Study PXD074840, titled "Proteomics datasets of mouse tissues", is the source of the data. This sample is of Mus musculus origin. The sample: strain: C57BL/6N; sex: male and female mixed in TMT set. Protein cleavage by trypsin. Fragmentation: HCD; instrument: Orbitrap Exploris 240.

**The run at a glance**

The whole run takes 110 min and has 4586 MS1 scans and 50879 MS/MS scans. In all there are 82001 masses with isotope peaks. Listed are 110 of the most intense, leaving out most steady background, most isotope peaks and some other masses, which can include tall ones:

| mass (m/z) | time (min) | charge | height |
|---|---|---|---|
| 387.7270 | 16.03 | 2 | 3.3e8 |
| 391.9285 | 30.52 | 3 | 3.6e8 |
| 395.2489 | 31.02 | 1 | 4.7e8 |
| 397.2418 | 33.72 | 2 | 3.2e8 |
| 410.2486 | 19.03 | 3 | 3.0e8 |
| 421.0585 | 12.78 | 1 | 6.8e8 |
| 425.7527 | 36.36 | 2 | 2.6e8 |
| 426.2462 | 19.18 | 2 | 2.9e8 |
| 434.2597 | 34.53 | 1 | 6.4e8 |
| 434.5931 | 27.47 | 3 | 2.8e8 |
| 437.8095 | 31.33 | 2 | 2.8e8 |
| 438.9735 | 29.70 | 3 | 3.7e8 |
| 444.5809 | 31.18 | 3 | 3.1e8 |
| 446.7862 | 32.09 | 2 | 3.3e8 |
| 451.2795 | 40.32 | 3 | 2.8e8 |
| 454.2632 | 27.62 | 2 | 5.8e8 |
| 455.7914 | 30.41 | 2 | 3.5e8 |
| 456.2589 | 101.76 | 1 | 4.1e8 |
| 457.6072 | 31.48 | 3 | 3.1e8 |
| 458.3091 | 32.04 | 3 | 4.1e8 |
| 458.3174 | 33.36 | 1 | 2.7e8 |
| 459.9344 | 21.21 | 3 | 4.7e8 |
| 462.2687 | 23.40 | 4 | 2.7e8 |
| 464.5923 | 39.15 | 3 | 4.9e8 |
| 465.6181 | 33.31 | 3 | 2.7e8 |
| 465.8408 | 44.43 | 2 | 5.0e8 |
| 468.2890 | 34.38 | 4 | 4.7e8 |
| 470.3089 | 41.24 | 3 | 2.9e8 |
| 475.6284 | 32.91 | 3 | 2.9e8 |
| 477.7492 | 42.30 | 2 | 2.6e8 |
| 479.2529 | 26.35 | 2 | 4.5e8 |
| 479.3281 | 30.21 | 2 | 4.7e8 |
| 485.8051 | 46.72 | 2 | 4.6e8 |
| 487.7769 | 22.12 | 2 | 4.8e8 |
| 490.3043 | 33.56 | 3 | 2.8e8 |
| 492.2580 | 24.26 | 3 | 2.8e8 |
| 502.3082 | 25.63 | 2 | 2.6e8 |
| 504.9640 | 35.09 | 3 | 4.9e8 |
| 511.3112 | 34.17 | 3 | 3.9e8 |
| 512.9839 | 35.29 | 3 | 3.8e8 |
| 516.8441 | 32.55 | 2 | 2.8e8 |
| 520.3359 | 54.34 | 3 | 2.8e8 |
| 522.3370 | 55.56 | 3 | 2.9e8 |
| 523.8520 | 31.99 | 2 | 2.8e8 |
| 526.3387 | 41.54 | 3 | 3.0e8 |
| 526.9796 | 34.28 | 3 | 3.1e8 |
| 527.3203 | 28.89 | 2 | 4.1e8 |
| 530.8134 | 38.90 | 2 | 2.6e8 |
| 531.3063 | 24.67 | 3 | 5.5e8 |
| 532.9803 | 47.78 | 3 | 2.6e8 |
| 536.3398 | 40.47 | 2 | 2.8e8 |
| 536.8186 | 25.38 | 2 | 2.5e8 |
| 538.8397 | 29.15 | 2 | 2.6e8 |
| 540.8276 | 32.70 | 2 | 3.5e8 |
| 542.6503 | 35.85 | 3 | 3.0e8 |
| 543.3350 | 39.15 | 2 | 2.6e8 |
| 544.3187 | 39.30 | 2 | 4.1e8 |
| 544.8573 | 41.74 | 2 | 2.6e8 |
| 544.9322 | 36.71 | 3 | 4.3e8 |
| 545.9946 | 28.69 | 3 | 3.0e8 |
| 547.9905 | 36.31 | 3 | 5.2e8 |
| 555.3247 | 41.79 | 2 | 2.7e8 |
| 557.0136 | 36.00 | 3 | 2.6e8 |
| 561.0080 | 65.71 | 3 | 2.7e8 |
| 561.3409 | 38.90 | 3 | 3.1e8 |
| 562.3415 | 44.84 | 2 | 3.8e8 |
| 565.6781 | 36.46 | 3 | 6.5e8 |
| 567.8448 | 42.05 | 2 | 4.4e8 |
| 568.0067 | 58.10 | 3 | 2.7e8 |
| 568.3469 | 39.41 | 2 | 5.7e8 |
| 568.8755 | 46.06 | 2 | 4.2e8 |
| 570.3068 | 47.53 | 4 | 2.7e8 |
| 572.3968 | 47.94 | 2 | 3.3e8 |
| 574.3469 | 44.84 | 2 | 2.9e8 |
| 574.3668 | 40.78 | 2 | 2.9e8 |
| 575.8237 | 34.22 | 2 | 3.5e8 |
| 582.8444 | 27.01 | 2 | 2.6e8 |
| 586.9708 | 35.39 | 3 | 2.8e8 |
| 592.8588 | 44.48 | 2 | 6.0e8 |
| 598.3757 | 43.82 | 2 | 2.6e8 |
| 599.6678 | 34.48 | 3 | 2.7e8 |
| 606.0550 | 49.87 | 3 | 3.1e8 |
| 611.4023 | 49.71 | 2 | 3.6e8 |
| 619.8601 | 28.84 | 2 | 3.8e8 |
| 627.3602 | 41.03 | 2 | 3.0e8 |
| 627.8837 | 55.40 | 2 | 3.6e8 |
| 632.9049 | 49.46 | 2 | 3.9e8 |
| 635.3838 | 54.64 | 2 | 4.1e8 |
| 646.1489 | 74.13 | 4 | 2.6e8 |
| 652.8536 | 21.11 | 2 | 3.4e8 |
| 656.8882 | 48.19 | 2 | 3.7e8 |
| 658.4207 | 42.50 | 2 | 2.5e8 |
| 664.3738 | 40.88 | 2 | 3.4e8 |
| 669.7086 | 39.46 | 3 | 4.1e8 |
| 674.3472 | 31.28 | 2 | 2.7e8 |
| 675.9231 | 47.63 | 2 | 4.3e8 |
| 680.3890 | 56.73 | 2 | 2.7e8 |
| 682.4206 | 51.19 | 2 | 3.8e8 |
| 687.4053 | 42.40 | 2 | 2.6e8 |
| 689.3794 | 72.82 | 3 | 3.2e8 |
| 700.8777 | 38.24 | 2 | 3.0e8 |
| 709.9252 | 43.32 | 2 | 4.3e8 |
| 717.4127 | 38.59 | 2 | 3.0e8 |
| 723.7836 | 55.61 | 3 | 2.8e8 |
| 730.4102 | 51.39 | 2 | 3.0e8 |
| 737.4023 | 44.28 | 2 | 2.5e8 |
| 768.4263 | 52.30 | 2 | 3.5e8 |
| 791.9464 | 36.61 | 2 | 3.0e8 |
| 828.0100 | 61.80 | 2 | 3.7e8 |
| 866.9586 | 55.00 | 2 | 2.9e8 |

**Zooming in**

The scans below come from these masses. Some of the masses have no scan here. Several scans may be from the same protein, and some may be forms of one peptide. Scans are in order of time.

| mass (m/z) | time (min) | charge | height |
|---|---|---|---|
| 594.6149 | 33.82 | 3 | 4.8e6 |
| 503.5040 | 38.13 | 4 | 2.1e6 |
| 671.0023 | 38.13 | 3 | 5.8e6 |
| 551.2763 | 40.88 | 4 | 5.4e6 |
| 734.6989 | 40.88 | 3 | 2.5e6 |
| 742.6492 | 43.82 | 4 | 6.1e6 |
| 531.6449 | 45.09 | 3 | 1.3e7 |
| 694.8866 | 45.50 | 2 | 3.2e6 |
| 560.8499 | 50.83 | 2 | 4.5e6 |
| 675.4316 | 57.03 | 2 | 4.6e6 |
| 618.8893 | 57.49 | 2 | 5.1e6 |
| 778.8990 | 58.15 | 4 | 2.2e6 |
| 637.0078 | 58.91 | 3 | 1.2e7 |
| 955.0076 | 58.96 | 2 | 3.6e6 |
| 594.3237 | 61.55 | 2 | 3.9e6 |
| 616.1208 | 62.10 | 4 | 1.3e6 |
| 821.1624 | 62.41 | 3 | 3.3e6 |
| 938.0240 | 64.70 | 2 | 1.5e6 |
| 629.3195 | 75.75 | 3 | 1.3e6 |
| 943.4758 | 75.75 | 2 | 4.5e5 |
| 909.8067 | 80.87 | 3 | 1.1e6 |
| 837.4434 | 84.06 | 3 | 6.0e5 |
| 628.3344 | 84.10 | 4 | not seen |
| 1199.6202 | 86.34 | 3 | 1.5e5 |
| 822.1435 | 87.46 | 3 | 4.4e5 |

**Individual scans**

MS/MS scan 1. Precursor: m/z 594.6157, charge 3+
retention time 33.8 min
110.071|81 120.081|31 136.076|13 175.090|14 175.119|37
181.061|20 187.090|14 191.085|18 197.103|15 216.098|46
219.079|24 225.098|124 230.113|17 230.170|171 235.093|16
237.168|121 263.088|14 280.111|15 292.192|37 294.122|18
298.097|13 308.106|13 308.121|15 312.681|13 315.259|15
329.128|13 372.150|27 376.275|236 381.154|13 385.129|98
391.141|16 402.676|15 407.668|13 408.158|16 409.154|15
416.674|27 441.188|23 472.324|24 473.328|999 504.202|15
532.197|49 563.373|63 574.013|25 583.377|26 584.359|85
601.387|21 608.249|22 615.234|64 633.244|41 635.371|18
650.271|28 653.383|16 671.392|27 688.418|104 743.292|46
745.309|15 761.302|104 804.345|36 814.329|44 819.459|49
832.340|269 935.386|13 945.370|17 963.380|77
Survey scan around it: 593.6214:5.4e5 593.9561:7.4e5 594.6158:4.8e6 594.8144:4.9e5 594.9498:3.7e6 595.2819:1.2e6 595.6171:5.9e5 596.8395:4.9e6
Candidate peptides:
- SHC(+57.02)FTQAMMSQPK(+229.16): high, 99%
Peak assignments: imm. H 110.07; imm. F 120.08; internal MS-CO 191.09; a2 197.10; internal SQ 216.10; internal MS 219.08; b2 225.10; internal TQ 230.11; tag ion 230.17; internal MM-CO 235.09; y2^2 237.17; internal MM 263.09; internal C(+57.02)F-CO 280.11; internal HC(+57.02) 298.10; internal C(+57.02)F 308.11; b5-H2O^2 308.12; b6-H2O^2 372.15; y1 376.28; b6^2 381.15; b3 385.13; internal C(+57.02)FT-H2O 391.14; b7-H2O^2 407.67; b7-NH3^2 408.16; internal C(+57.02)FT 409.15; b7^2 416.67; y2 473.33; a4 504.20; b4 532.20; y3-H2O 583.38; y3-NH3 584.36; y3 601.39; b5-H2O 615.23; b5 633.24; y4-NH3 671.39; y4 688.42; b6-H2O 743.29; b6 761.30; a7 804.35; b7-H2O 814.33; y5 819.46; b7 832.34; a8 935.39; b8-H2O 945.37; b8 963.38

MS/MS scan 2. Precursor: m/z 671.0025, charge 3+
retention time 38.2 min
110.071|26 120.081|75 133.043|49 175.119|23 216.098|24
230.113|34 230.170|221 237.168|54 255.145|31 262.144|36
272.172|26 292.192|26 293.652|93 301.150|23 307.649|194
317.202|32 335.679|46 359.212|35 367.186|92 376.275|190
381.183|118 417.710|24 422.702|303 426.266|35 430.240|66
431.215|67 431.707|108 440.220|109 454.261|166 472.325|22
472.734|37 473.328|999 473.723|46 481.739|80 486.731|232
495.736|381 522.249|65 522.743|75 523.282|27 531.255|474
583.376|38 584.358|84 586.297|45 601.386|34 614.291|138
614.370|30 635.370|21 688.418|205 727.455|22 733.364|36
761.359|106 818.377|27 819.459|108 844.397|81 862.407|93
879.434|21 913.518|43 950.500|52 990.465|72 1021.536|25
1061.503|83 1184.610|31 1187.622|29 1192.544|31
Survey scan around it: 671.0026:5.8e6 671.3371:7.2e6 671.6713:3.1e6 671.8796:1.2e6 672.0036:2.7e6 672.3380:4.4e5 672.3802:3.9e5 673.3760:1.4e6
Against scan 1, this peptide measures about 229.16 Da heavier. The peaks in common include that scan's y1, y2, y2^2, y3, y4 and y5. Shifted by that mass: scan 1's b2 to 454.26, b3 to 614.29, b4 to 761.36, b5 to 862.41, b6 to 990.47.
Candidate peptides:
- (+229.16)-SHC(+57.02)FTQAMMSQPK(+229.16): high, 99%
Peak assignments: imm. H 110.07; imm. F 120.08; imm. C(cam) 133.04; internal SQ 216.10; internal TQ 230.11; tag ion 230.17; y2^2 237.17; internal TQA 301.15; b3^2 307.65; b1 317.20; y1 376.28; b4^2 381.18; b5-H2O^2 422.70; a2 426.27; b5^2 431.71; b2 454.26; y2 473.33; b6-H2O^2 486.73; b6^2 495.74; b7-H2O^2 522.25; b7-NH3^2 522.74; b7^2 531.26; y3-H2O 583.38; y3-NH3 584.36; a3 586.30; y3 601.39; b3 614.29; y4 688.42; a4 733.36; b4 761.36; y5 819.46; b5-H2O 844.40; b5 862.41; y6 950.50; b6 990.47; y7 1021.54; b7 1061.50; b8 1192.54

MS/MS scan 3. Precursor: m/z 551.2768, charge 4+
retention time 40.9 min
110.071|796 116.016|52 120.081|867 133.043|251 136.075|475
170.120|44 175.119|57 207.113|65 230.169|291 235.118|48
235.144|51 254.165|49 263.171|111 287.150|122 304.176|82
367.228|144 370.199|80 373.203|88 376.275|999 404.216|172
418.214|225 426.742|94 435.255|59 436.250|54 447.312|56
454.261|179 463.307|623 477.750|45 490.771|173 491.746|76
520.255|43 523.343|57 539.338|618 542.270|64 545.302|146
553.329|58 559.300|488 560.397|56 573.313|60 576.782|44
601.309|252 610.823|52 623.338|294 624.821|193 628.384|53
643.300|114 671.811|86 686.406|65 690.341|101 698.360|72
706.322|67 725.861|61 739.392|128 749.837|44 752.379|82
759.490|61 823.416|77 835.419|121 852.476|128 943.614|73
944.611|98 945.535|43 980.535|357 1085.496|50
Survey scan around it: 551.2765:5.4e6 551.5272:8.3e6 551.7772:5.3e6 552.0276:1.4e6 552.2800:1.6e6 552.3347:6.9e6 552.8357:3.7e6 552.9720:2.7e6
Candidate peptides:
- (+229.16)-HSVGELQHMMAEC(+57.02)SK(+229.16): high, 99%
Peak assignments: imm. H 110.07; imm. C(cam) 133.04; tag ion 230.17; b1 367.23; b5^2 370.20; b8^3 373.20; y1 376.28; b6^2 426.74; b2-H2O 436.25; b2 454.26; y2 463.31; b7^2 490.77; b3 553.33; b8^2 559.30; y3 623.34; b9^2 624.82; b10^2 690.34; b11^2 725.86; b5 739.39; y4 752.38; y5 823.42; b6 852.48; b7 980.54; y7 1085.50

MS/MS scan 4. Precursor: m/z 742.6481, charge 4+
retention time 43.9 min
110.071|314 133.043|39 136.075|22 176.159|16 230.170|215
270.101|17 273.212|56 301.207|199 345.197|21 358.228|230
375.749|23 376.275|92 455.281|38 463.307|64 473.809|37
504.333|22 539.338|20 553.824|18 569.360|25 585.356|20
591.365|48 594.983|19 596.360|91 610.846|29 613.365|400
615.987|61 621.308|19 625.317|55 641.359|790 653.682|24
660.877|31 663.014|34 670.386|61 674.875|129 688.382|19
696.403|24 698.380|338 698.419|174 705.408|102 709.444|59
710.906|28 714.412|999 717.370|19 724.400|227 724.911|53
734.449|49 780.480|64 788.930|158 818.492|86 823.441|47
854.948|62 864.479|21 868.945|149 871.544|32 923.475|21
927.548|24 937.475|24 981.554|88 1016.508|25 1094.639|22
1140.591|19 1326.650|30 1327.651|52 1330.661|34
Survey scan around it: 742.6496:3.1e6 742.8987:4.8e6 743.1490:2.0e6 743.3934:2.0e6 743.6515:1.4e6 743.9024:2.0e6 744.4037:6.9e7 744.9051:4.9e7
Candidate peptides:
- (+229.16)-YK(+229.16)PVC(+57.02)NQVEC(+57.02)HLYLNQSK(+229.16): high, 99%
Peak assignments: imm. H 110.07; imm. C(cam) 133.04; imm. Y 136.08; tag ion 230.17; b2^2 375.75; y1 376.28; y2 463.31; b4^2 473.81; b5^2 553.82; y3 591.37; b6^2 610.85; b11^3 625.32; b12^3 663.01; b7^2 674.88; y4-NH3 688.38; y4 705.41; internal K(+229.16)PVC(+57.02) 714.41; b13^3 717.37; b9^2 788.93; y5 818.49; b10^2 868.95; b11^2 937.48; y6 981.55; y7 1094.64

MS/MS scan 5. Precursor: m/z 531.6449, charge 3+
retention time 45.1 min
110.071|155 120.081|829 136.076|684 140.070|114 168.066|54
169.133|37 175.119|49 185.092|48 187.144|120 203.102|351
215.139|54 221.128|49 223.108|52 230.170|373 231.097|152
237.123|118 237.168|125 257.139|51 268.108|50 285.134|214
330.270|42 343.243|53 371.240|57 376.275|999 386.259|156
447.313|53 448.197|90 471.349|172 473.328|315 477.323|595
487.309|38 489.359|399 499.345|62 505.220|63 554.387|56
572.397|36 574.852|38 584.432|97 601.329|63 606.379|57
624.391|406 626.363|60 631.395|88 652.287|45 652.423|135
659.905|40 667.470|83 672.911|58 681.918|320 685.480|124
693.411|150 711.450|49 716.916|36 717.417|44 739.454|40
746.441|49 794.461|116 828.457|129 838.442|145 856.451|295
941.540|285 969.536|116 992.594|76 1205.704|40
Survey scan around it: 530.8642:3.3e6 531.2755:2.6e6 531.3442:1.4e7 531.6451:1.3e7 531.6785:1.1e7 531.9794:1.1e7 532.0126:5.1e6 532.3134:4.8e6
Candidate peptides:
- TETIRPASIFTK(+229.16): high, 99%
Peak assignments: imm. F 120.08; internal TI-CO 187.14; a2 203.10; internal TI 215.14; tag ion 230.17; b2 231.10; internal TIR 371.24; y1 376.28; y2 477.32; y8^2 574.85; b5 601.33; y3-H2O 606.38; y3 624.39; y9^2 631.40; y10-H2O^2 672.91; y10^2 681.92; y11^2 746.44; a8 828.46; b8-H2O 838.44; b8 856.45; a9 941.54; b9 969.54; y7 992.59

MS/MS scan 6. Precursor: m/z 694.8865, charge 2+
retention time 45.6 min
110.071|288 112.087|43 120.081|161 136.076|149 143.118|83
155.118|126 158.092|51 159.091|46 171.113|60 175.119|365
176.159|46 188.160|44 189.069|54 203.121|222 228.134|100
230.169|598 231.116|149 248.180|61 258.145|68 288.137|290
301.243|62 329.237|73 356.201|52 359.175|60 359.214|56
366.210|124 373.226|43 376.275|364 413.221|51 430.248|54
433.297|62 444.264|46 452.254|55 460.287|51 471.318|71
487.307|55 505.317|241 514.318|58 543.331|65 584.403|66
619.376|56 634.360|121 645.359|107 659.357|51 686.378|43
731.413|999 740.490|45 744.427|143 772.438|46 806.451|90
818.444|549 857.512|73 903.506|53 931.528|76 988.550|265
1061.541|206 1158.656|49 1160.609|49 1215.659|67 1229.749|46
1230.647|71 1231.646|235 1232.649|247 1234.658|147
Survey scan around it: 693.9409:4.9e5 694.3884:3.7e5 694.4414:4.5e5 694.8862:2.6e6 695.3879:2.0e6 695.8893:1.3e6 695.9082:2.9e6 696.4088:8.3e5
Candidate peptides:
- VMGLGLSPEEK(+229.16): high, 99%
Peak assignments: internal GL-CO 143.12; internal GL 171.11; internal MG 189.07; a2 203.12; internal GLG 228.13; tag ion 230.17; b2 231.12; internal GLS 258.15; b3 288.14; internal MGLG 359.18; y1 376.28; y2-H2O 487.31; y2 505.32; y3 634.36; prec-NH3^2 686.38; y4 731.41; y5 818.44; y6 931.53; y7 988.55; y9 1158.66

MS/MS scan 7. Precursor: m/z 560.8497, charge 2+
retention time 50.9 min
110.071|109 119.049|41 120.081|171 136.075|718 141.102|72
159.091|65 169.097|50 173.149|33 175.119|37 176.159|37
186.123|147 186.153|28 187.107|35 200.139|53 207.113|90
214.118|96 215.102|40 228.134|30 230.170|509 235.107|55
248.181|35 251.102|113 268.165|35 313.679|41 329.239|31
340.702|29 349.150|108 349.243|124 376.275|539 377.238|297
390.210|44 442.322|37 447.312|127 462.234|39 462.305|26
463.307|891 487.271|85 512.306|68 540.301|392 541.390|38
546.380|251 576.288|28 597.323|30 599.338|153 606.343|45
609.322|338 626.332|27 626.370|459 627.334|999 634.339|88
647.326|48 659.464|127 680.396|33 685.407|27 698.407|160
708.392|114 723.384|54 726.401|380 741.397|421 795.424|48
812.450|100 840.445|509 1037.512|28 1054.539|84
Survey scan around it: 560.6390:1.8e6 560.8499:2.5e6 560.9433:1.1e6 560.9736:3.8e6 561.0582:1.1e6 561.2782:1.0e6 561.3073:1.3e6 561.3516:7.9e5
Candidate peptides:
- SFNLIVAK(+229.16): medium, 80%
- anything else: very low, 20%
Peak assignments: imm. F 120.08; a2 207.11; tag ion 230.17; b2 235.11; b3 349.15; y1 376.28; y2 447.31; b4 462.23; y3 546.38; y4 659.46

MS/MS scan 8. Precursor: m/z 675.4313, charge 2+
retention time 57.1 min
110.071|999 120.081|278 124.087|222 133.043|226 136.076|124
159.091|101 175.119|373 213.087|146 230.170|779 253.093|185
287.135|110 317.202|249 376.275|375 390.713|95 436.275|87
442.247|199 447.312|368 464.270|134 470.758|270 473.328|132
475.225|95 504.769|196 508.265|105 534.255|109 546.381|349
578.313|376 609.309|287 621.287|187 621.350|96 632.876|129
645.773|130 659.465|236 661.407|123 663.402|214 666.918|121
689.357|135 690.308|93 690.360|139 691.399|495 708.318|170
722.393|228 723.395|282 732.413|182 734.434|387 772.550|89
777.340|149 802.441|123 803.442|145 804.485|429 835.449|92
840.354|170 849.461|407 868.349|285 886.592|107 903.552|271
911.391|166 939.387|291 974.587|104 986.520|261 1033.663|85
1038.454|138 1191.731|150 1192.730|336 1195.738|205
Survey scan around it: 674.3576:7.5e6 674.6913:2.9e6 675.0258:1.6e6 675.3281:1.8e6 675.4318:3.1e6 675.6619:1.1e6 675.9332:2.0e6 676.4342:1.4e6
Candidate peptides:
- (+229.16)-SFNLIVAK(+229.16): high, 99%
Peak assignments: imm. F 120.08; tag ion 230.17; b1 317.20; y1 376.28; a2 436.28; y2 447.31; b2 464.27; y3 546.38; b3 578.31; y4 659.47; a4 663.40; prec-NH3^2 666.92; b4 691.40; y5 772.55; b5 804.49; y6 886.59; b6 903.55; b7 974.59; y7 1033.66

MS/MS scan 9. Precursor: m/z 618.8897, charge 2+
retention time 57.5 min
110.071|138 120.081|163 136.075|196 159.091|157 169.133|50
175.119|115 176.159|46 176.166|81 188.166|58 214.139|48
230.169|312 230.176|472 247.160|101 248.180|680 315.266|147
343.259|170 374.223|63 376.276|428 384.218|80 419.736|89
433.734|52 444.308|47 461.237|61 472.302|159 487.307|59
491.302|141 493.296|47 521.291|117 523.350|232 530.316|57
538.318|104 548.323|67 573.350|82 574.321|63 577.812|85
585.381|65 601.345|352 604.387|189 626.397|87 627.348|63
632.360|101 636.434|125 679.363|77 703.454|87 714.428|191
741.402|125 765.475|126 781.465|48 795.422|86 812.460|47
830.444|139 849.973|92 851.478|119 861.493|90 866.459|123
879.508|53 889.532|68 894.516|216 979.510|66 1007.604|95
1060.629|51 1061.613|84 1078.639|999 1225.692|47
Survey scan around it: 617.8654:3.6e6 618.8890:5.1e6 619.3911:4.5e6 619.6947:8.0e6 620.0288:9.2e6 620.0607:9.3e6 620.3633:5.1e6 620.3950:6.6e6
Candidate peptides:
- GGK(+229.16)EFLK(+229.16): medium, 75%
- anything else: very low, 25%
Peak assignments: imm. F 120.08; tag ion 230.17; y1 376.28; a3 444.31; b3 472.30; a4 573.35; b4 601.35; y3 636.43; y4 765.48; b6 861.49

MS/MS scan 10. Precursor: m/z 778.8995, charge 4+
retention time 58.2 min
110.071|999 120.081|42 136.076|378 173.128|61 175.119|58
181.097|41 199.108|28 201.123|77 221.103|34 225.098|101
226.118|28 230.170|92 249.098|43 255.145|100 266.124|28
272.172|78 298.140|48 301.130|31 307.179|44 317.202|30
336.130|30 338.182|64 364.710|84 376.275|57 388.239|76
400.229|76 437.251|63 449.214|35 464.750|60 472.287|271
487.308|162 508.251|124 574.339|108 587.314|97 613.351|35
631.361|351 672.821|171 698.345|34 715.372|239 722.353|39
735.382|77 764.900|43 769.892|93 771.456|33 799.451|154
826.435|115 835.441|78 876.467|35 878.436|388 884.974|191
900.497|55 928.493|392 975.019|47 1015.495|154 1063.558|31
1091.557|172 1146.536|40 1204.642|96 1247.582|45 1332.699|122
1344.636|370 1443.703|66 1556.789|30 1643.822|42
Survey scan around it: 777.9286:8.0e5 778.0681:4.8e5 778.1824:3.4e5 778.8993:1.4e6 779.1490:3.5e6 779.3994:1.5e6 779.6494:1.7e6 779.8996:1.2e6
Candidate peptides:
- (+229.16)-SAVSGPAEYLQHSIVPTMHYQDSLPR: high, 99%
Peak assignments: imm. H 110.07; imm. Y 136.08; internal SI-CO 173.13; y1 175.12; internal PT-H2O 181.10; internal PT 199.11; internal SI 201.12; internal HS 225.10; internal GPA 226.12; tag ion 230.17; y2-NH3 255.15; internal QH 266.12; y2 272.17; internal PAE 298.14; internal HY 301.13; b1 317.20; internal HSI 338.18; b2 388.24; internal HSIV 437.25; y4 472.29; b3 487.31; y8^2 508.25; b4 574.34; y5 587.31; b5-H2O 613.35; b5 631.36; y11^2 672.82; y6-NH3 698.35; y6 715.37; y12^2 722.35; b12^2 735.38; b13-H2O^2 769.89; a7 771.46; b7 799.45; b14-H2O^2 826.44; b14^2 835.44; b15-NH3^2 876.47; y7 878.44; b15^2 884.97; a8 900.50; b8 928.49; b17-H2O^2 975.02; y8 1015.50; a9 1063.56; b9 1091.56; y9 1146.54; b10 1204.64; y10 1247.58; b11 1332.70; y11 1344.64; y12 1443.70; b13 1556.79; y14 1643.82

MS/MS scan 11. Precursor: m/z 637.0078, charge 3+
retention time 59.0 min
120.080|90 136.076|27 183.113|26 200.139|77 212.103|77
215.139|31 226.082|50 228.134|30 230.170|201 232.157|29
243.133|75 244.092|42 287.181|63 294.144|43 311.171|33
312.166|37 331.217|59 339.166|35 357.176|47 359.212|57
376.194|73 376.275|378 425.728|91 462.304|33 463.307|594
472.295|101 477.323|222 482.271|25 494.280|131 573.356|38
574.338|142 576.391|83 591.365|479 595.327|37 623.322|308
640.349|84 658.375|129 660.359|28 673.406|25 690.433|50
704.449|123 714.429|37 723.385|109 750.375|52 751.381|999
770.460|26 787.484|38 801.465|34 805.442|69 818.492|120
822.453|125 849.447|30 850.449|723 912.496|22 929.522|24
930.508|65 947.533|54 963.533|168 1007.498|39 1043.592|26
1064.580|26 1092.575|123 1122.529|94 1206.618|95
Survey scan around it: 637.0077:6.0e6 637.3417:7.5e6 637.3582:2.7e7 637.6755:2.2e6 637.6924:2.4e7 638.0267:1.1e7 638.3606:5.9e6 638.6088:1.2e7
Candidate peptides:
- (+229.16)-ELWFSDDPNVTK(+229.16): high, 99%
Peak assignments: imm. F 120.08; tag ion 230.17; a1 331.22; b1 359.21; y1 376.28; b2 472.30; y2 477.32; y3 576.39; b3 658.38; y4-NH3 673.41; y4 690.43; y5-NH3 770.46; y5 787.48; b4 805.44; b6 1007.50; b7 1122.53

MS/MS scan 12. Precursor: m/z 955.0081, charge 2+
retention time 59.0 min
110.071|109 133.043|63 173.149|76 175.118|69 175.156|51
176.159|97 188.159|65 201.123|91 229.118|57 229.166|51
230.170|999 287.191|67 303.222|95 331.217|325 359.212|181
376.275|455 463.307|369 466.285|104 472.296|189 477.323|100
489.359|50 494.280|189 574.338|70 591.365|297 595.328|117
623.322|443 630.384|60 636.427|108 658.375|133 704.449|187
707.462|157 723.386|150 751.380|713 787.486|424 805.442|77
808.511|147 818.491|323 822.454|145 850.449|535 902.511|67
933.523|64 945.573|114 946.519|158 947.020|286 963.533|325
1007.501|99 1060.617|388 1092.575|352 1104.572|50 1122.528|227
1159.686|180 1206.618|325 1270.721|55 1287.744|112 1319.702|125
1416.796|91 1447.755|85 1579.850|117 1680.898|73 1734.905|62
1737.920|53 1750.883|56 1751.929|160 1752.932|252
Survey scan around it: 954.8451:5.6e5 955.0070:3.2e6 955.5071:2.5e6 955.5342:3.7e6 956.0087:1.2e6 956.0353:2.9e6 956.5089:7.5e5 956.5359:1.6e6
Same neutral mass as scan 11, in a different charge state and at about the same time. Recurring here: scan 11's b2, b3, b4, b6, b7, y1, y2 and y5.
Candidate peptides:
- (+229.16)-ELWFSDDPNVTK(+229.16): medium, 65%
- (+229.16)-ELWFSDDPVNTK(+229.16): very low, 30%
Peak assignments, taking the likeliest candidate: tag ion 230.17; a1 331.22; b1 359.21; y1 376.28; b2 472.30; y2 477.32; a3 630.38; b3 658.38; y5 787.49; b4 805.44; y6 902.51; b6 1007.50; y8 1104.57; b7 1122.53

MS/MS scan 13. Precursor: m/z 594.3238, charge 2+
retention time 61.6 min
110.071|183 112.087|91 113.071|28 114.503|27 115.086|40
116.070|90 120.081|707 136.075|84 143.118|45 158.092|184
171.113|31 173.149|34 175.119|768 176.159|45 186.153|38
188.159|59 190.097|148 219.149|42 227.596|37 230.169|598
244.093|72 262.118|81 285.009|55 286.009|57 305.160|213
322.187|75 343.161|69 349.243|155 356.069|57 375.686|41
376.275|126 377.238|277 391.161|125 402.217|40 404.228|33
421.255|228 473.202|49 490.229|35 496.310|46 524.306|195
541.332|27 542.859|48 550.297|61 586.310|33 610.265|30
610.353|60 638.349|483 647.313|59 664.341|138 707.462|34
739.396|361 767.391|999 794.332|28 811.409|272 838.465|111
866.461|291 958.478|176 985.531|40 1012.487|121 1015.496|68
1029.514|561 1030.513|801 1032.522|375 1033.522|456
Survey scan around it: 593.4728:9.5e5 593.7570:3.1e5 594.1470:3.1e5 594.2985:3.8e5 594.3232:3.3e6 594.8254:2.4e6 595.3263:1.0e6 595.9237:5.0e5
Candidate peptides:
- (+229.16)-FFNEVFR: high, 99%
Peak assignments: imm. R-NH3 112.09; imm. F 120.08; y1-NH3 158.09; y1 175.12; tag ion 230.17; internal NE 244.09; internal FN 262.12; y2-NH3 305.16; y2 322.19; internal NEV 343.16; a1 349.24; b1 377.24; internal FNE 391.16; y3-NH3 404.23; y3 421.26; internal FNEV 490.23; a2 496.31; b2 524.31; y4 550.30; a3 610.35; b3 638.35; y5-NH3 647.31; y5 664.34; a4 739.40; b4 767.39; y6 811.41; a5 838.47; b5 866.46

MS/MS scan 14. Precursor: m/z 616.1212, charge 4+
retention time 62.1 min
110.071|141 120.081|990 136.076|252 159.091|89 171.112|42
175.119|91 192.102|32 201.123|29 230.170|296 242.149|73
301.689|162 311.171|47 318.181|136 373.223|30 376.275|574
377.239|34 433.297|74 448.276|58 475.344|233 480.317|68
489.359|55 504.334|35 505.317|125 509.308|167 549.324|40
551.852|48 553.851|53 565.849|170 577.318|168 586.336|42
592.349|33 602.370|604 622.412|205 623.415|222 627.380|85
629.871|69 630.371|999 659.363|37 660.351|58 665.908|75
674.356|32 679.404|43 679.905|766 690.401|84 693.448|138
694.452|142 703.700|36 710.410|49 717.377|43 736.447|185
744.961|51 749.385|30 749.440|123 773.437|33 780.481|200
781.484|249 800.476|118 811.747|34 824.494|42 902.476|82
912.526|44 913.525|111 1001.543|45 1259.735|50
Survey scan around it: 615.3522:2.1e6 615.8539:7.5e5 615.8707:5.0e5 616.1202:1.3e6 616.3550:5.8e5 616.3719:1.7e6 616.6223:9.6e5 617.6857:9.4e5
Candidate peptides:
- (+229.16)-K(+229.16)SQASGIEVIQLFPEK(+229.16): high, 99%
Peak assignments: imm. F 120.08; internal GI 171.11; tag ion 230.17; internal IQ 242.15; y3^2 301.69; y1 376.28; y2 505.32; b6^2 509.31; b7^2 565.85; y3 602.37; b8^2 630.37; b9^2 679.91; b10^2 736.45; y4 749.44; b11^2 800.48; b8 1259.74

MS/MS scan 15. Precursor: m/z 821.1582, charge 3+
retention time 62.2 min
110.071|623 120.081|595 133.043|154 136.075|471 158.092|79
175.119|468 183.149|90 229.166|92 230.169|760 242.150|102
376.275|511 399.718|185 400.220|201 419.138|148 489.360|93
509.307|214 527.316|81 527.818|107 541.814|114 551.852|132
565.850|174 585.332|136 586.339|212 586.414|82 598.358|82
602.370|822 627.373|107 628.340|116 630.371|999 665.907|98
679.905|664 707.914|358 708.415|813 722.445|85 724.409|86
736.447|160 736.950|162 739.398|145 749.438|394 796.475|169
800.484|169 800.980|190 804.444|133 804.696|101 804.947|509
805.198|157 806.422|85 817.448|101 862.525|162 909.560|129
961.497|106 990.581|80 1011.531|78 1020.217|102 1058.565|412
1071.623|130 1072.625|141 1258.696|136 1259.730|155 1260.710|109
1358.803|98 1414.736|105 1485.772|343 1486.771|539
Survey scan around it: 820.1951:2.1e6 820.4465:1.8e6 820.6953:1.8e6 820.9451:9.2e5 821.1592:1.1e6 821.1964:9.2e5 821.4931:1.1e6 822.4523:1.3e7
Same neutral mass as scan 14, at another charge and at about the same time. Shared peaks include scan 14's b8, b8^2, b9^2, b10^2, b11^2, y1, y3 and y4.
Candidate peptides:
- (+229.16)-K(+229.16)SQASGIEVIQLFPEK(+229.16): high, 99%
Peak assignments: imm. F 120.08; tag ion 230.17; y1 376.28; b6^2 509.31; b7^2 565.85; y3 602.37; b8^2 630.37; b9^2 679.91; b10^2 736.45; b10^2 13C 736.95; y4 749.44; b11^2 800.48; b11^2 13C 800.98; y5 862.53; y6 990.58; b8 1259.73; b9 1358.80

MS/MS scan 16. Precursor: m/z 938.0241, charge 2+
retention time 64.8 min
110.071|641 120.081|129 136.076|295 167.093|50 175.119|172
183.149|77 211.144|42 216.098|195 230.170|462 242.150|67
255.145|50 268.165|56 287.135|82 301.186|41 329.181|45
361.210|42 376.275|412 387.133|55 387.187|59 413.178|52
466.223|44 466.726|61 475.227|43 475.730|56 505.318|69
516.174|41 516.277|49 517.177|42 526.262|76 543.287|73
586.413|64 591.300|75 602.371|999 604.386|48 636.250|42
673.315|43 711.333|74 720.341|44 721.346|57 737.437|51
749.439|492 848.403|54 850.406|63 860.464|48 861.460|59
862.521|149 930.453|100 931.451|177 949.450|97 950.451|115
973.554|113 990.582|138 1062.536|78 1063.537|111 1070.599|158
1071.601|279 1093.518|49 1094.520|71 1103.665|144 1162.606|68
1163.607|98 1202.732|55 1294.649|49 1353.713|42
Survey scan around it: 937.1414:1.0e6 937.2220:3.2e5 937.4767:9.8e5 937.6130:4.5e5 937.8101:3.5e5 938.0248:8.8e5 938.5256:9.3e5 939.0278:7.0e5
Compared with scan 15, this peptide measures about 586.42 Da lighter. The peaks in common include that scan's y1, y3, y4, y5 and y6. Moved by the same mass: scan 15's b8 to 673.32 (b7 here).
Candidate peptides:
- SQASGIEVIQLFPEK(+229.16): high, 99%
Peak assignments: imm. F 120.08; b2 216.10; tag ion 230.17; internal IQ 242.15; b3 287.14; internal ASGI 329.18; y1 376.28; internal SGIE 387.19; b5-H2O 413.18; y2 505.32; b6-H2O 526.26; y3 602.37; b7 673.32; y4 749.44; y5 862.52; y6-NH3 973.55; y6 990.58; y7 1103.67; y8 1202.73; b13-NH3 1353.71

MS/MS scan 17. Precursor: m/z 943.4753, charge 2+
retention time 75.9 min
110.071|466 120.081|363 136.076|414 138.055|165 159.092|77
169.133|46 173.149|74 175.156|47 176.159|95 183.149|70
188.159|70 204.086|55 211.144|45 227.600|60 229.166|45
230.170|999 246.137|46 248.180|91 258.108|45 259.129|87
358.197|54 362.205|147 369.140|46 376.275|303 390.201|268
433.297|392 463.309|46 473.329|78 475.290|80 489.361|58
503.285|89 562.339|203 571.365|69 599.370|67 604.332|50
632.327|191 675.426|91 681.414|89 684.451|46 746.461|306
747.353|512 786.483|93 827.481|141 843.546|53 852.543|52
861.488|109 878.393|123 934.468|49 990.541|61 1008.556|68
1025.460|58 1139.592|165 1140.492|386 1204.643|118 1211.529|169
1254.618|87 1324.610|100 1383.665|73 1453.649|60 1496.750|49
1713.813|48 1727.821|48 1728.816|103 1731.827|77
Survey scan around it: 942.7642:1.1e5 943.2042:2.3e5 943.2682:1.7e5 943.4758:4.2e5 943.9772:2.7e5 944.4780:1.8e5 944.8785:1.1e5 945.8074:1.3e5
Candidate peptides:
- (+229.16)-C(+57.02)LEDMFDALEGK(+229.16): high, 99%
Peak assignments: imm. F 120.08; tag ion 230.17; a1 362.21; y1 376.28; b1 390.20; y2 433.30; a2 475.29; b2 503.29; y3 562.34; a3 604.33; b3 632.33; y4 675.43; y5 746.46; b4 747.35; y6 861.49; b5 878.39; prec-H2O^2 934.47; y7-H2O 990.54; y7 1008.56; b6 1025.46; y8 1139.59; b7 1140.49; b8 1211.53; y9 1254.62; b9 1324.61; y10 1383.67; b10 1453.65; y11 1496.75

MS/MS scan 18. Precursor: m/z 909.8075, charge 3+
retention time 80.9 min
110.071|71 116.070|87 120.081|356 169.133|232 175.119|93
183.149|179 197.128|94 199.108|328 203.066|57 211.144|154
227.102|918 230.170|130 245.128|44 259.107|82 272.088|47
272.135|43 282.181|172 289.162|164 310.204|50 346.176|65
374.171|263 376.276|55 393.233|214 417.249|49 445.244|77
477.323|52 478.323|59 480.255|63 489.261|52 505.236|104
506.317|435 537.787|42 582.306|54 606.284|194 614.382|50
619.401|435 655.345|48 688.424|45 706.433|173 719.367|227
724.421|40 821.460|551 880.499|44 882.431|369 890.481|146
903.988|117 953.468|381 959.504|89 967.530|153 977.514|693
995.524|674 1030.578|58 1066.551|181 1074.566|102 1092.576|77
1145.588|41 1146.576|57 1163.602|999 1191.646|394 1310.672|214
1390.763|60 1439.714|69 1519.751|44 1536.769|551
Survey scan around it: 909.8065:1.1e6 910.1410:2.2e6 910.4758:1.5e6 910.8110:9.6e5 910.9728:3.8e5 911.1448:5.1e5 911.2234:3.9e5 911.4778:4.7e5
Candidate peptides:
- (+229.16)-YILSDSSPVPEFPLAYLTSENR: high, 99%
Peak assignments: imm. F 120.08; internal PV-CO 169.13; y1 175.12; internal PL-CO 183.15; internal PV 197.13; internal PE-CO 199.11; internal SD 203.07; internal PL 211.14; internal PE 227.10; tag ion 230.17; internal FP 245.13; y2-NH3 272.14; internal PLA 282.18; y2 289.16; internal PEF 374.17; b1 393.23; internal PLAY 445.24; a2 478.32; y4 505.24; b2 506.32; y10^2 582.31; y5 606.28; b3 619.40; internal PEFPLA 655.35; b4-H2O 688.42; b4 706.43; y6 719.37; b5 821.46; y7 882.43; b6-H2O 890.48; y8 953.47; a7 967.53; b7-H2O 977.51; b7 995.52; y9 1066.55; b8-H2O 1074.57; b8 1092.58; y10-H2O 1145.59; y10-NH3 1146.58; y10 1163.60; b9 1191.65; y11 1310.67; y12 1439.71; y13-NH3 1519.75; y13 1536.77

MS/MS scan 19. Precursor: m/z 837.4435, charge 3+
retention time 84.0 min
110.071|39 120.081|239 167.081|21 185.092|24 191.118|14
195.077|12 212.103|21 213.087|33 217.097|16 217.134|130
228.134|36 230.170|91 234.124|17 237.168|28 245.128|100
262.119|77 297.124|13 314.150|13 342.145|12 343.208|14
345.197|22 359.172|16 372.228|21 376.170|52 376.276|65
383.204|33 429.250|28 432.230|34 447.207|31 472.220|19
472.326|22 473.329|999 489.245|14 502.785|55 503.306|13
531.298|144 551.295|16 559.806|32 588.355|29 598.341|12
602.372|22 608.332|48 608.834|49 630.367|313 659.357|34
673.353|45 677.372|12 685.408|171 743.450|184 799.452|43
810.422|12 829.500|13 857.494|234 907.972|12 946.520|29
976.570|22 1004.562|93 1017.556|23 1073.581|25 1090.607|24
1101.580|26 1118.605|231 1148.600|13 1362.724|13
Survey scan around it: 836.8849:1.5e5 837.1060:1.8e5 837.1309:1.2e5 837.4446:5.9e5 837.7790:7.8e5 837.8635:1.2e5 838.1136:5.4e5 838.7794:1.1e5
Candidate peptides:
- (+229.16)-DSVVLNFNPFMAFNPDPK(+229.16): high, 99%
Peak assignments: imm. F 120.08; internal PD-CO 185.09; internal NP 212.10; internal PD 213.09; internal PF-CO 217.13; internal LN 228.13; tag ion 230.17; internal NF-CO 234.12; y2^2 237.17; internal PF 245.13; internal NF 262.12; y4^2 343.21; b1 345.20; internal FNP 359.17; internal PFM 376.17; y1 376.28; b2 432.23; internal PFMA 447.21; y2 473.33; internal LNFN 489.25; a3 503.31; b3 531.30; y3 588.36; a4 602.37; b4 630.37; y4 685.41; b5 743.45; y5 799.45; a6 829.50; b6 857.49; y6 946.52; a7 976.57; b7 1004.56; y7 1017.56; a8 1090.61; b8-NH3 1101.58; b8 1118.61; y8 1148.60; b10 1362.72

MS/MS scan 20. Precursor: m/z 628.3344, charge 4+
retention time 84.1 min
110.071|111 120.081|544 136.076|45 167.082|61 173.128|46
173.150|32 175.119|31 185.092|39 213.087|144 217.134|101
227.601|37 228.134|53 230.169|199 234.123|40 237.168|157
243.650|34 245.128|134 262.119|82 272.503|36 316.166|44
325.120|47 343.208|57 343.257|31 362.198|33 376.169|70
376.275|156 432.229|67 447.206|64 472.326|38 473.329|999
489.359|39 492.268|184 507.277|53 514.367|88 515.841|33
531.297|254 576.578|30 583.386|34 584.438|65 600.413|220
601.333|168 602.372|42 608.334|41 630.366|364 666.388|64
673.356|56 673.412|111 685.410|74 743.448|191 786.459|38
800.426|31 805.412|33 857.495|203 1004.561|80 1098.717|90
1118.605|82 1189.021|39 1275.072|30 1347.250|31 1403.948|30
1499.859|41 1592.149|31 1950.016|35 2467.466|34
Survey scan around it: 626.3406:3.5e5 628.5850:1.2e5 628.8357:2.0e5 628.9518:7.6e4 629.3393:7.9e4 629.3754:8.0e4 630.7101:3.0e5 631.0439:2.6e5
Same neutral mass as scan 19, in a different charge state and at about the same time. The peaks in common include that scan's b6, b7, b8, y1, y2, y2^2, y4 and y4^2.
Candidate peptides:
- (+229.16)-DSVVLNFNPFMAFNPDPK(+229.16): high, 99%
Peak assignments: imm. F 120.08; internal PD-CO 185.09; internal PD 213.09; internal PF-CO 217.13; internal LN 228.13; tag ion 230.17; internal NF-CO 234.12; y2^2 237.17; internal PF 245.13; internal NF 262.12; y4^2 343.21; internal PFM 376.17; y1 376.28; b2 432.23; internal PFMA 447.21; y2 473.33; b3 531.30; a4 602.37; b4 630.37; y4 685.41; b5 743.45; b6 857.50; b7 1004.56; b8 1118.61

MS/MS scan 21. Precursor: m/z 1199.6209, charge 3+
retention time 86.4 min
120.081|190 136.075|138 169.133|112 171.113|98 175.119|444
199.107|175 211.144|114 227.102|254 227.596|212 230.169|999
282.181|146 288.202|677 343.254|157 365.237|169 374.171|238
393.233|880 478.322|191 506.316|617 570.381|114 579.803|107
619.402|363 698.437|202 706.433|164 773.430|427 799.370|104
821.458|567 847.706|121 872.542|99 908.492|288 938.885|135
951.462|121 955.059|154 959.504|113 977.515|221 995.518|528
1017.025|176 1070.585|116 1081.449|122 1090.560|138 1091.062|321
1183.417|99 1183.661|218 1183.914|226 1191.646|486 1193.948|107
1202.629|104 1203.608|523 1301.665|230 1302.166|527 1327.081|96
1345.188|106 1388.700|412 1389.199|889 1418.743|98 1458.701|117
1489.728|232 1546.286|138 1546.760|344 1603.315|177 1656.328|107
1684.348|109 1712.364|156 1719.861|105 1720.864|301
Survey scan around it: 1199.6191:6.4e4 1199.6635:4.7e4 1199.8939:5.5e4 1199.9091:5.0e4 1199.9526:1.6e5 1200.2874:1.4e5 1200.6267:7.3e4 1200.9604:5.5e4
Compared with scan 18, the neutral mass is about 869.44 Da heavier. The peaks in common include scan 18's b1, b2, b3, b4, b5, b7, b9 and y1. Moved by the same mass, divided by the ion's charge: scan 18's y10^2 to 1017.03 (y17^2 here).
Candidate peptides:
- (+229.16)-YILSDSSPVPEFPLAYLTSENRDVWAELR: high, 99%
Peak assignments: imm. F 120.08; imm. Y 136.08; y1 175.12; internal PE-CO 199.11; internal PL 211.14; internal PE 227.10; tag ion 230.17; internal PLA 282.18; y2 288.20; a1 365.24; internal PEF 374.17; b1 393.23; a2 478.32; b2 506.32; y9^2 579.80; b3 619.40; b4 706.43; y6 773.43; b5 821.46; b6 908.49; b7-H2O 977.52; b7 995.52; y17^2 1017.03; y18^2 1090.56; y18^2 13C 1091.06; b9 1191.65; prec-NH3^3 1193.95; y20^2 1203.61; y22^2 1301.67; y22^2 13C 1302.17; y23^2 1345.19; y24^2 1388.70; y24^2 13C 1389.20; y12-NH3 1458.70; y26^2 1489.73

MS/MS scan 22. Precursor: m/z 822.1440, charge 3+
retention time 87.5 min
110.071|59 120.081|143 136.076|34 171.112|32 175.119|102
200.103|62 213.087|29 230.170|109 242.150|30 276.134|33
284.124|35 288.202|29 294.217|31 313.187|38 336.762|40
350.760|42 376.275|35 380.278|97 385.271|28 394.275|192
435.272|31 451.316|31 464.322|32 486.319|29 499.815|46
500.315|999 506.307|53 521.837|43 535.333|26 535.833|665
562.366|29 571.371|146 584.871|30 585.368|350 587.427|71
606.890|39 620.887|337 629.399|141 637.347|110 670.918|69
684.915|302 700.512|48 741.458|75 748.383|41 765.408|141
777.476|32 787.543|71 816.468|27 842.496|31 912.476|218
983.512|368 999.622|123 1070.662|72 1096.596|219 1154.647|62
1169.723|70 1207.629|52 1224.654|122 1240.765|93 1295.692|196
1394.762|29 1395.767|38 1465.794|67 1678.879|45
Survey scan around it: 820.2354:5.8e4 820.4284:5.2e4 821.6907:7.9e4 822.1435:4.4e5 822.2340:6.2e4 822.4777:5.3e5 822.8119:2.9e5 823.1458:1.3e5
Candidate peptides:
- (+229.16)-K(+229.16)LSPDAVAQLAFQMAFLR: high, 99%
Peak assignments: imm. F 120.08; internal AV 171.11; y1 175.12; internal AQ 200.10; internal PD 213.09; tag ion 230.17; internal QL 242.15; internal FQ 276.13; internal PDA 284.12; y2 288.20; b1^2 294.22; internal AQL 313.19; b2^2 350.76; b3-H2O^2 385.27; b3^2 394.28; y3 435.27; b5^2 500.32; y4 506.31; b6^2 535.83; b7^2 585.37; b1 587.43; b8^2 620.89; y5 637.35; b9^2 684.92; b2 700.51; b10^2 741.46; y6-NH3 748.38; y6 765.41; b3 787.54; prec-NH3^3 816.47; y7 912.48; y8 983.51; b5 999.62; b6 1070.66; y9 1096.60; b7 1169.72; y10-NH3 1207.63; y10 1224.65; b8 1240.77; y11 1295.69; y12 1394.76; y12 13C 1395.77; y13 1465.79

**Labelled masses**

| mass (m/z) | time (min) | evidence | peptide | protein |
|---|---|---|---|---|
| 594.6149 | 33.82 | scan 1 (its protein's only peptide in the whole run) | SHC(+57.02)FTQAMMSQPK(+229.16) | Pemt (rests on one peptide) |
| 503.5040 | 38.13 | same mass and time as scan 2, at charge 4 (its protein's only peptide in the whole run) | (+229.16)-SHC(+57.02)FTQAMMSQPK(+229.16) | Pemt (rests on one peptide) |
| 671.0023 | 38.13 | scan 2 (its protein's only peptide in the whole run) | (+229.16)-SHC(+57.02)FTQAMMSQPK(+229.16) | Pemt (rests on one peptide) |
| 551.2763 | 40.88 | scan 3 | (+229.16)-HSVGELQHMMAEC(+57.02)SK(+229.16) | Cpt2 |
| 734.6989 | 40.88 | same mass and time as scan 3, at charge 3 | (+229.16)-HSVGELQHMMAEC(+57.02)SK(+229.16) | Cpt2 |
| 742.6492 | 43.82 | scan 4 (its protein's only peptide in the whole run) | (+229.16)-YK(+229.16)PVC(+57.02)NQVEC(+57.02)HLYLNQSK(+229.16) | Akr1c18 (rests on one peptide) |
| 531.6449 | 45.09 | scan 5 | TETIRPASIFTK(+229.16) | Cpt2 |
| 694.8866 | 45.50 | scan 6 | VMGLGLSPEEK(+229.16) | Aifm1 |
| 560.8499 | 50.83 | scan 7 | SFNLIVAK(+229.16) (uncertain) | Cpt2, if the peptide is right |
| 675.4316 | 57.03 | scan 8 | (+229.16)-SFNLIVAK(+229.16) | Cpt2 |
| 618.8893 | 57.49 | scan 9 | GGK(+229.16)EFLK(+229.16) (uncertain) | Cpt2, if the peptide is right |
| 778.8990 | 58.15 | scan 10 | (+229.16)-SAVSGPAEYLQHSIVPTMHYQDSLPR | Cpt2 |
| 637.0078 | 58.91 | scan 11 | (+229.16)-ELWFSDDPNVTK(+229.16) | Aifm1 |
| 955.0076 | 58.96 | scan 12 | (+229.16)-ELWFSDDPNVTK(+229.16) (uncertain) | Aifm1, if the peptide is right |
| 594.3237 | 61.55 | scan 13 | (+229.16)-FFNEVFR | Cpt2 |
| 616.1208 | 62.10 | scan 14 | (+229.16)-K(+229.16)SQASGIEVIQLFPEK(+229.16) | Aifm1 |
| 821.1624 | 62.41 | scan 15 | (+229.16)-K(+229.16)SQASGIEVIQLFPEK(+229.16) | Aifm1 |
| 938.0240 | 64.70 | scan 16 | SQASGIEVIQLFPEK(+229.16) | Aifm1 |
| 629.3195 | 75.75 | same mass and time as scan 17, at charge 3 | (+229.16)-C(+57.02)LEDMFDALEGK(+229.16) | Cpt2 |
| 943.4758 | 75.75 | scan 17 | (+229.16)-C(+57.02)LEDMFDALEGK(+229.16) | Cpt2 |
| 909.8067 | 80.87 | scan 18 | (+229.16)-YILSDSSPVPEFPLAYLTSENR | Cpt2 |
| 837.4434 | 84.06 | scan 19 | (+229.16)-DSVVLNFNPFMAFNPDPK(+229.16) | Cpt2 |
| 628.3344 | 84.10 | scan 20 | (+229.16)-DSVVLNFNPFMAFNPDPK(+229.16) | Cpt2 |
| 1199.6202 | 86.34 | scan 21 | (+229.16)-YILSDSSPVPEFPLAYLTSENRDVWAELR | Cpt2 |
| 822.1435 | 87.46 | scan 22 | (+229.16)-K(+229.16)LSPDAVAQLAFQMAFLR | Cpt2 |

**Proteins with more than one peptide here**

- Scans 3, 5, 8, 10, 13, 17, 18, 19, 20, 21 and 22: 10 peptides of Carnitine O-palmitoyltransferase 2, mitochondrial (Cpt2, P52825). These scans cover residues 26-51, 125-142, 275-303, 355-362, 383-389, 460-477, 499-510, 523-537 and 643-654 of its 658 residues. Scans 7 and 9 may belong here too.
- Scans 6, 11, 14, 15 and 16: 4 peptides of Apoptosis-inducing factor 1, mitochondrial (Aifm1, Q9Z0X1). These scans cover residues 98-108, 177-188 and 321-336 of its 612 residues. Scan 12 may belong here too.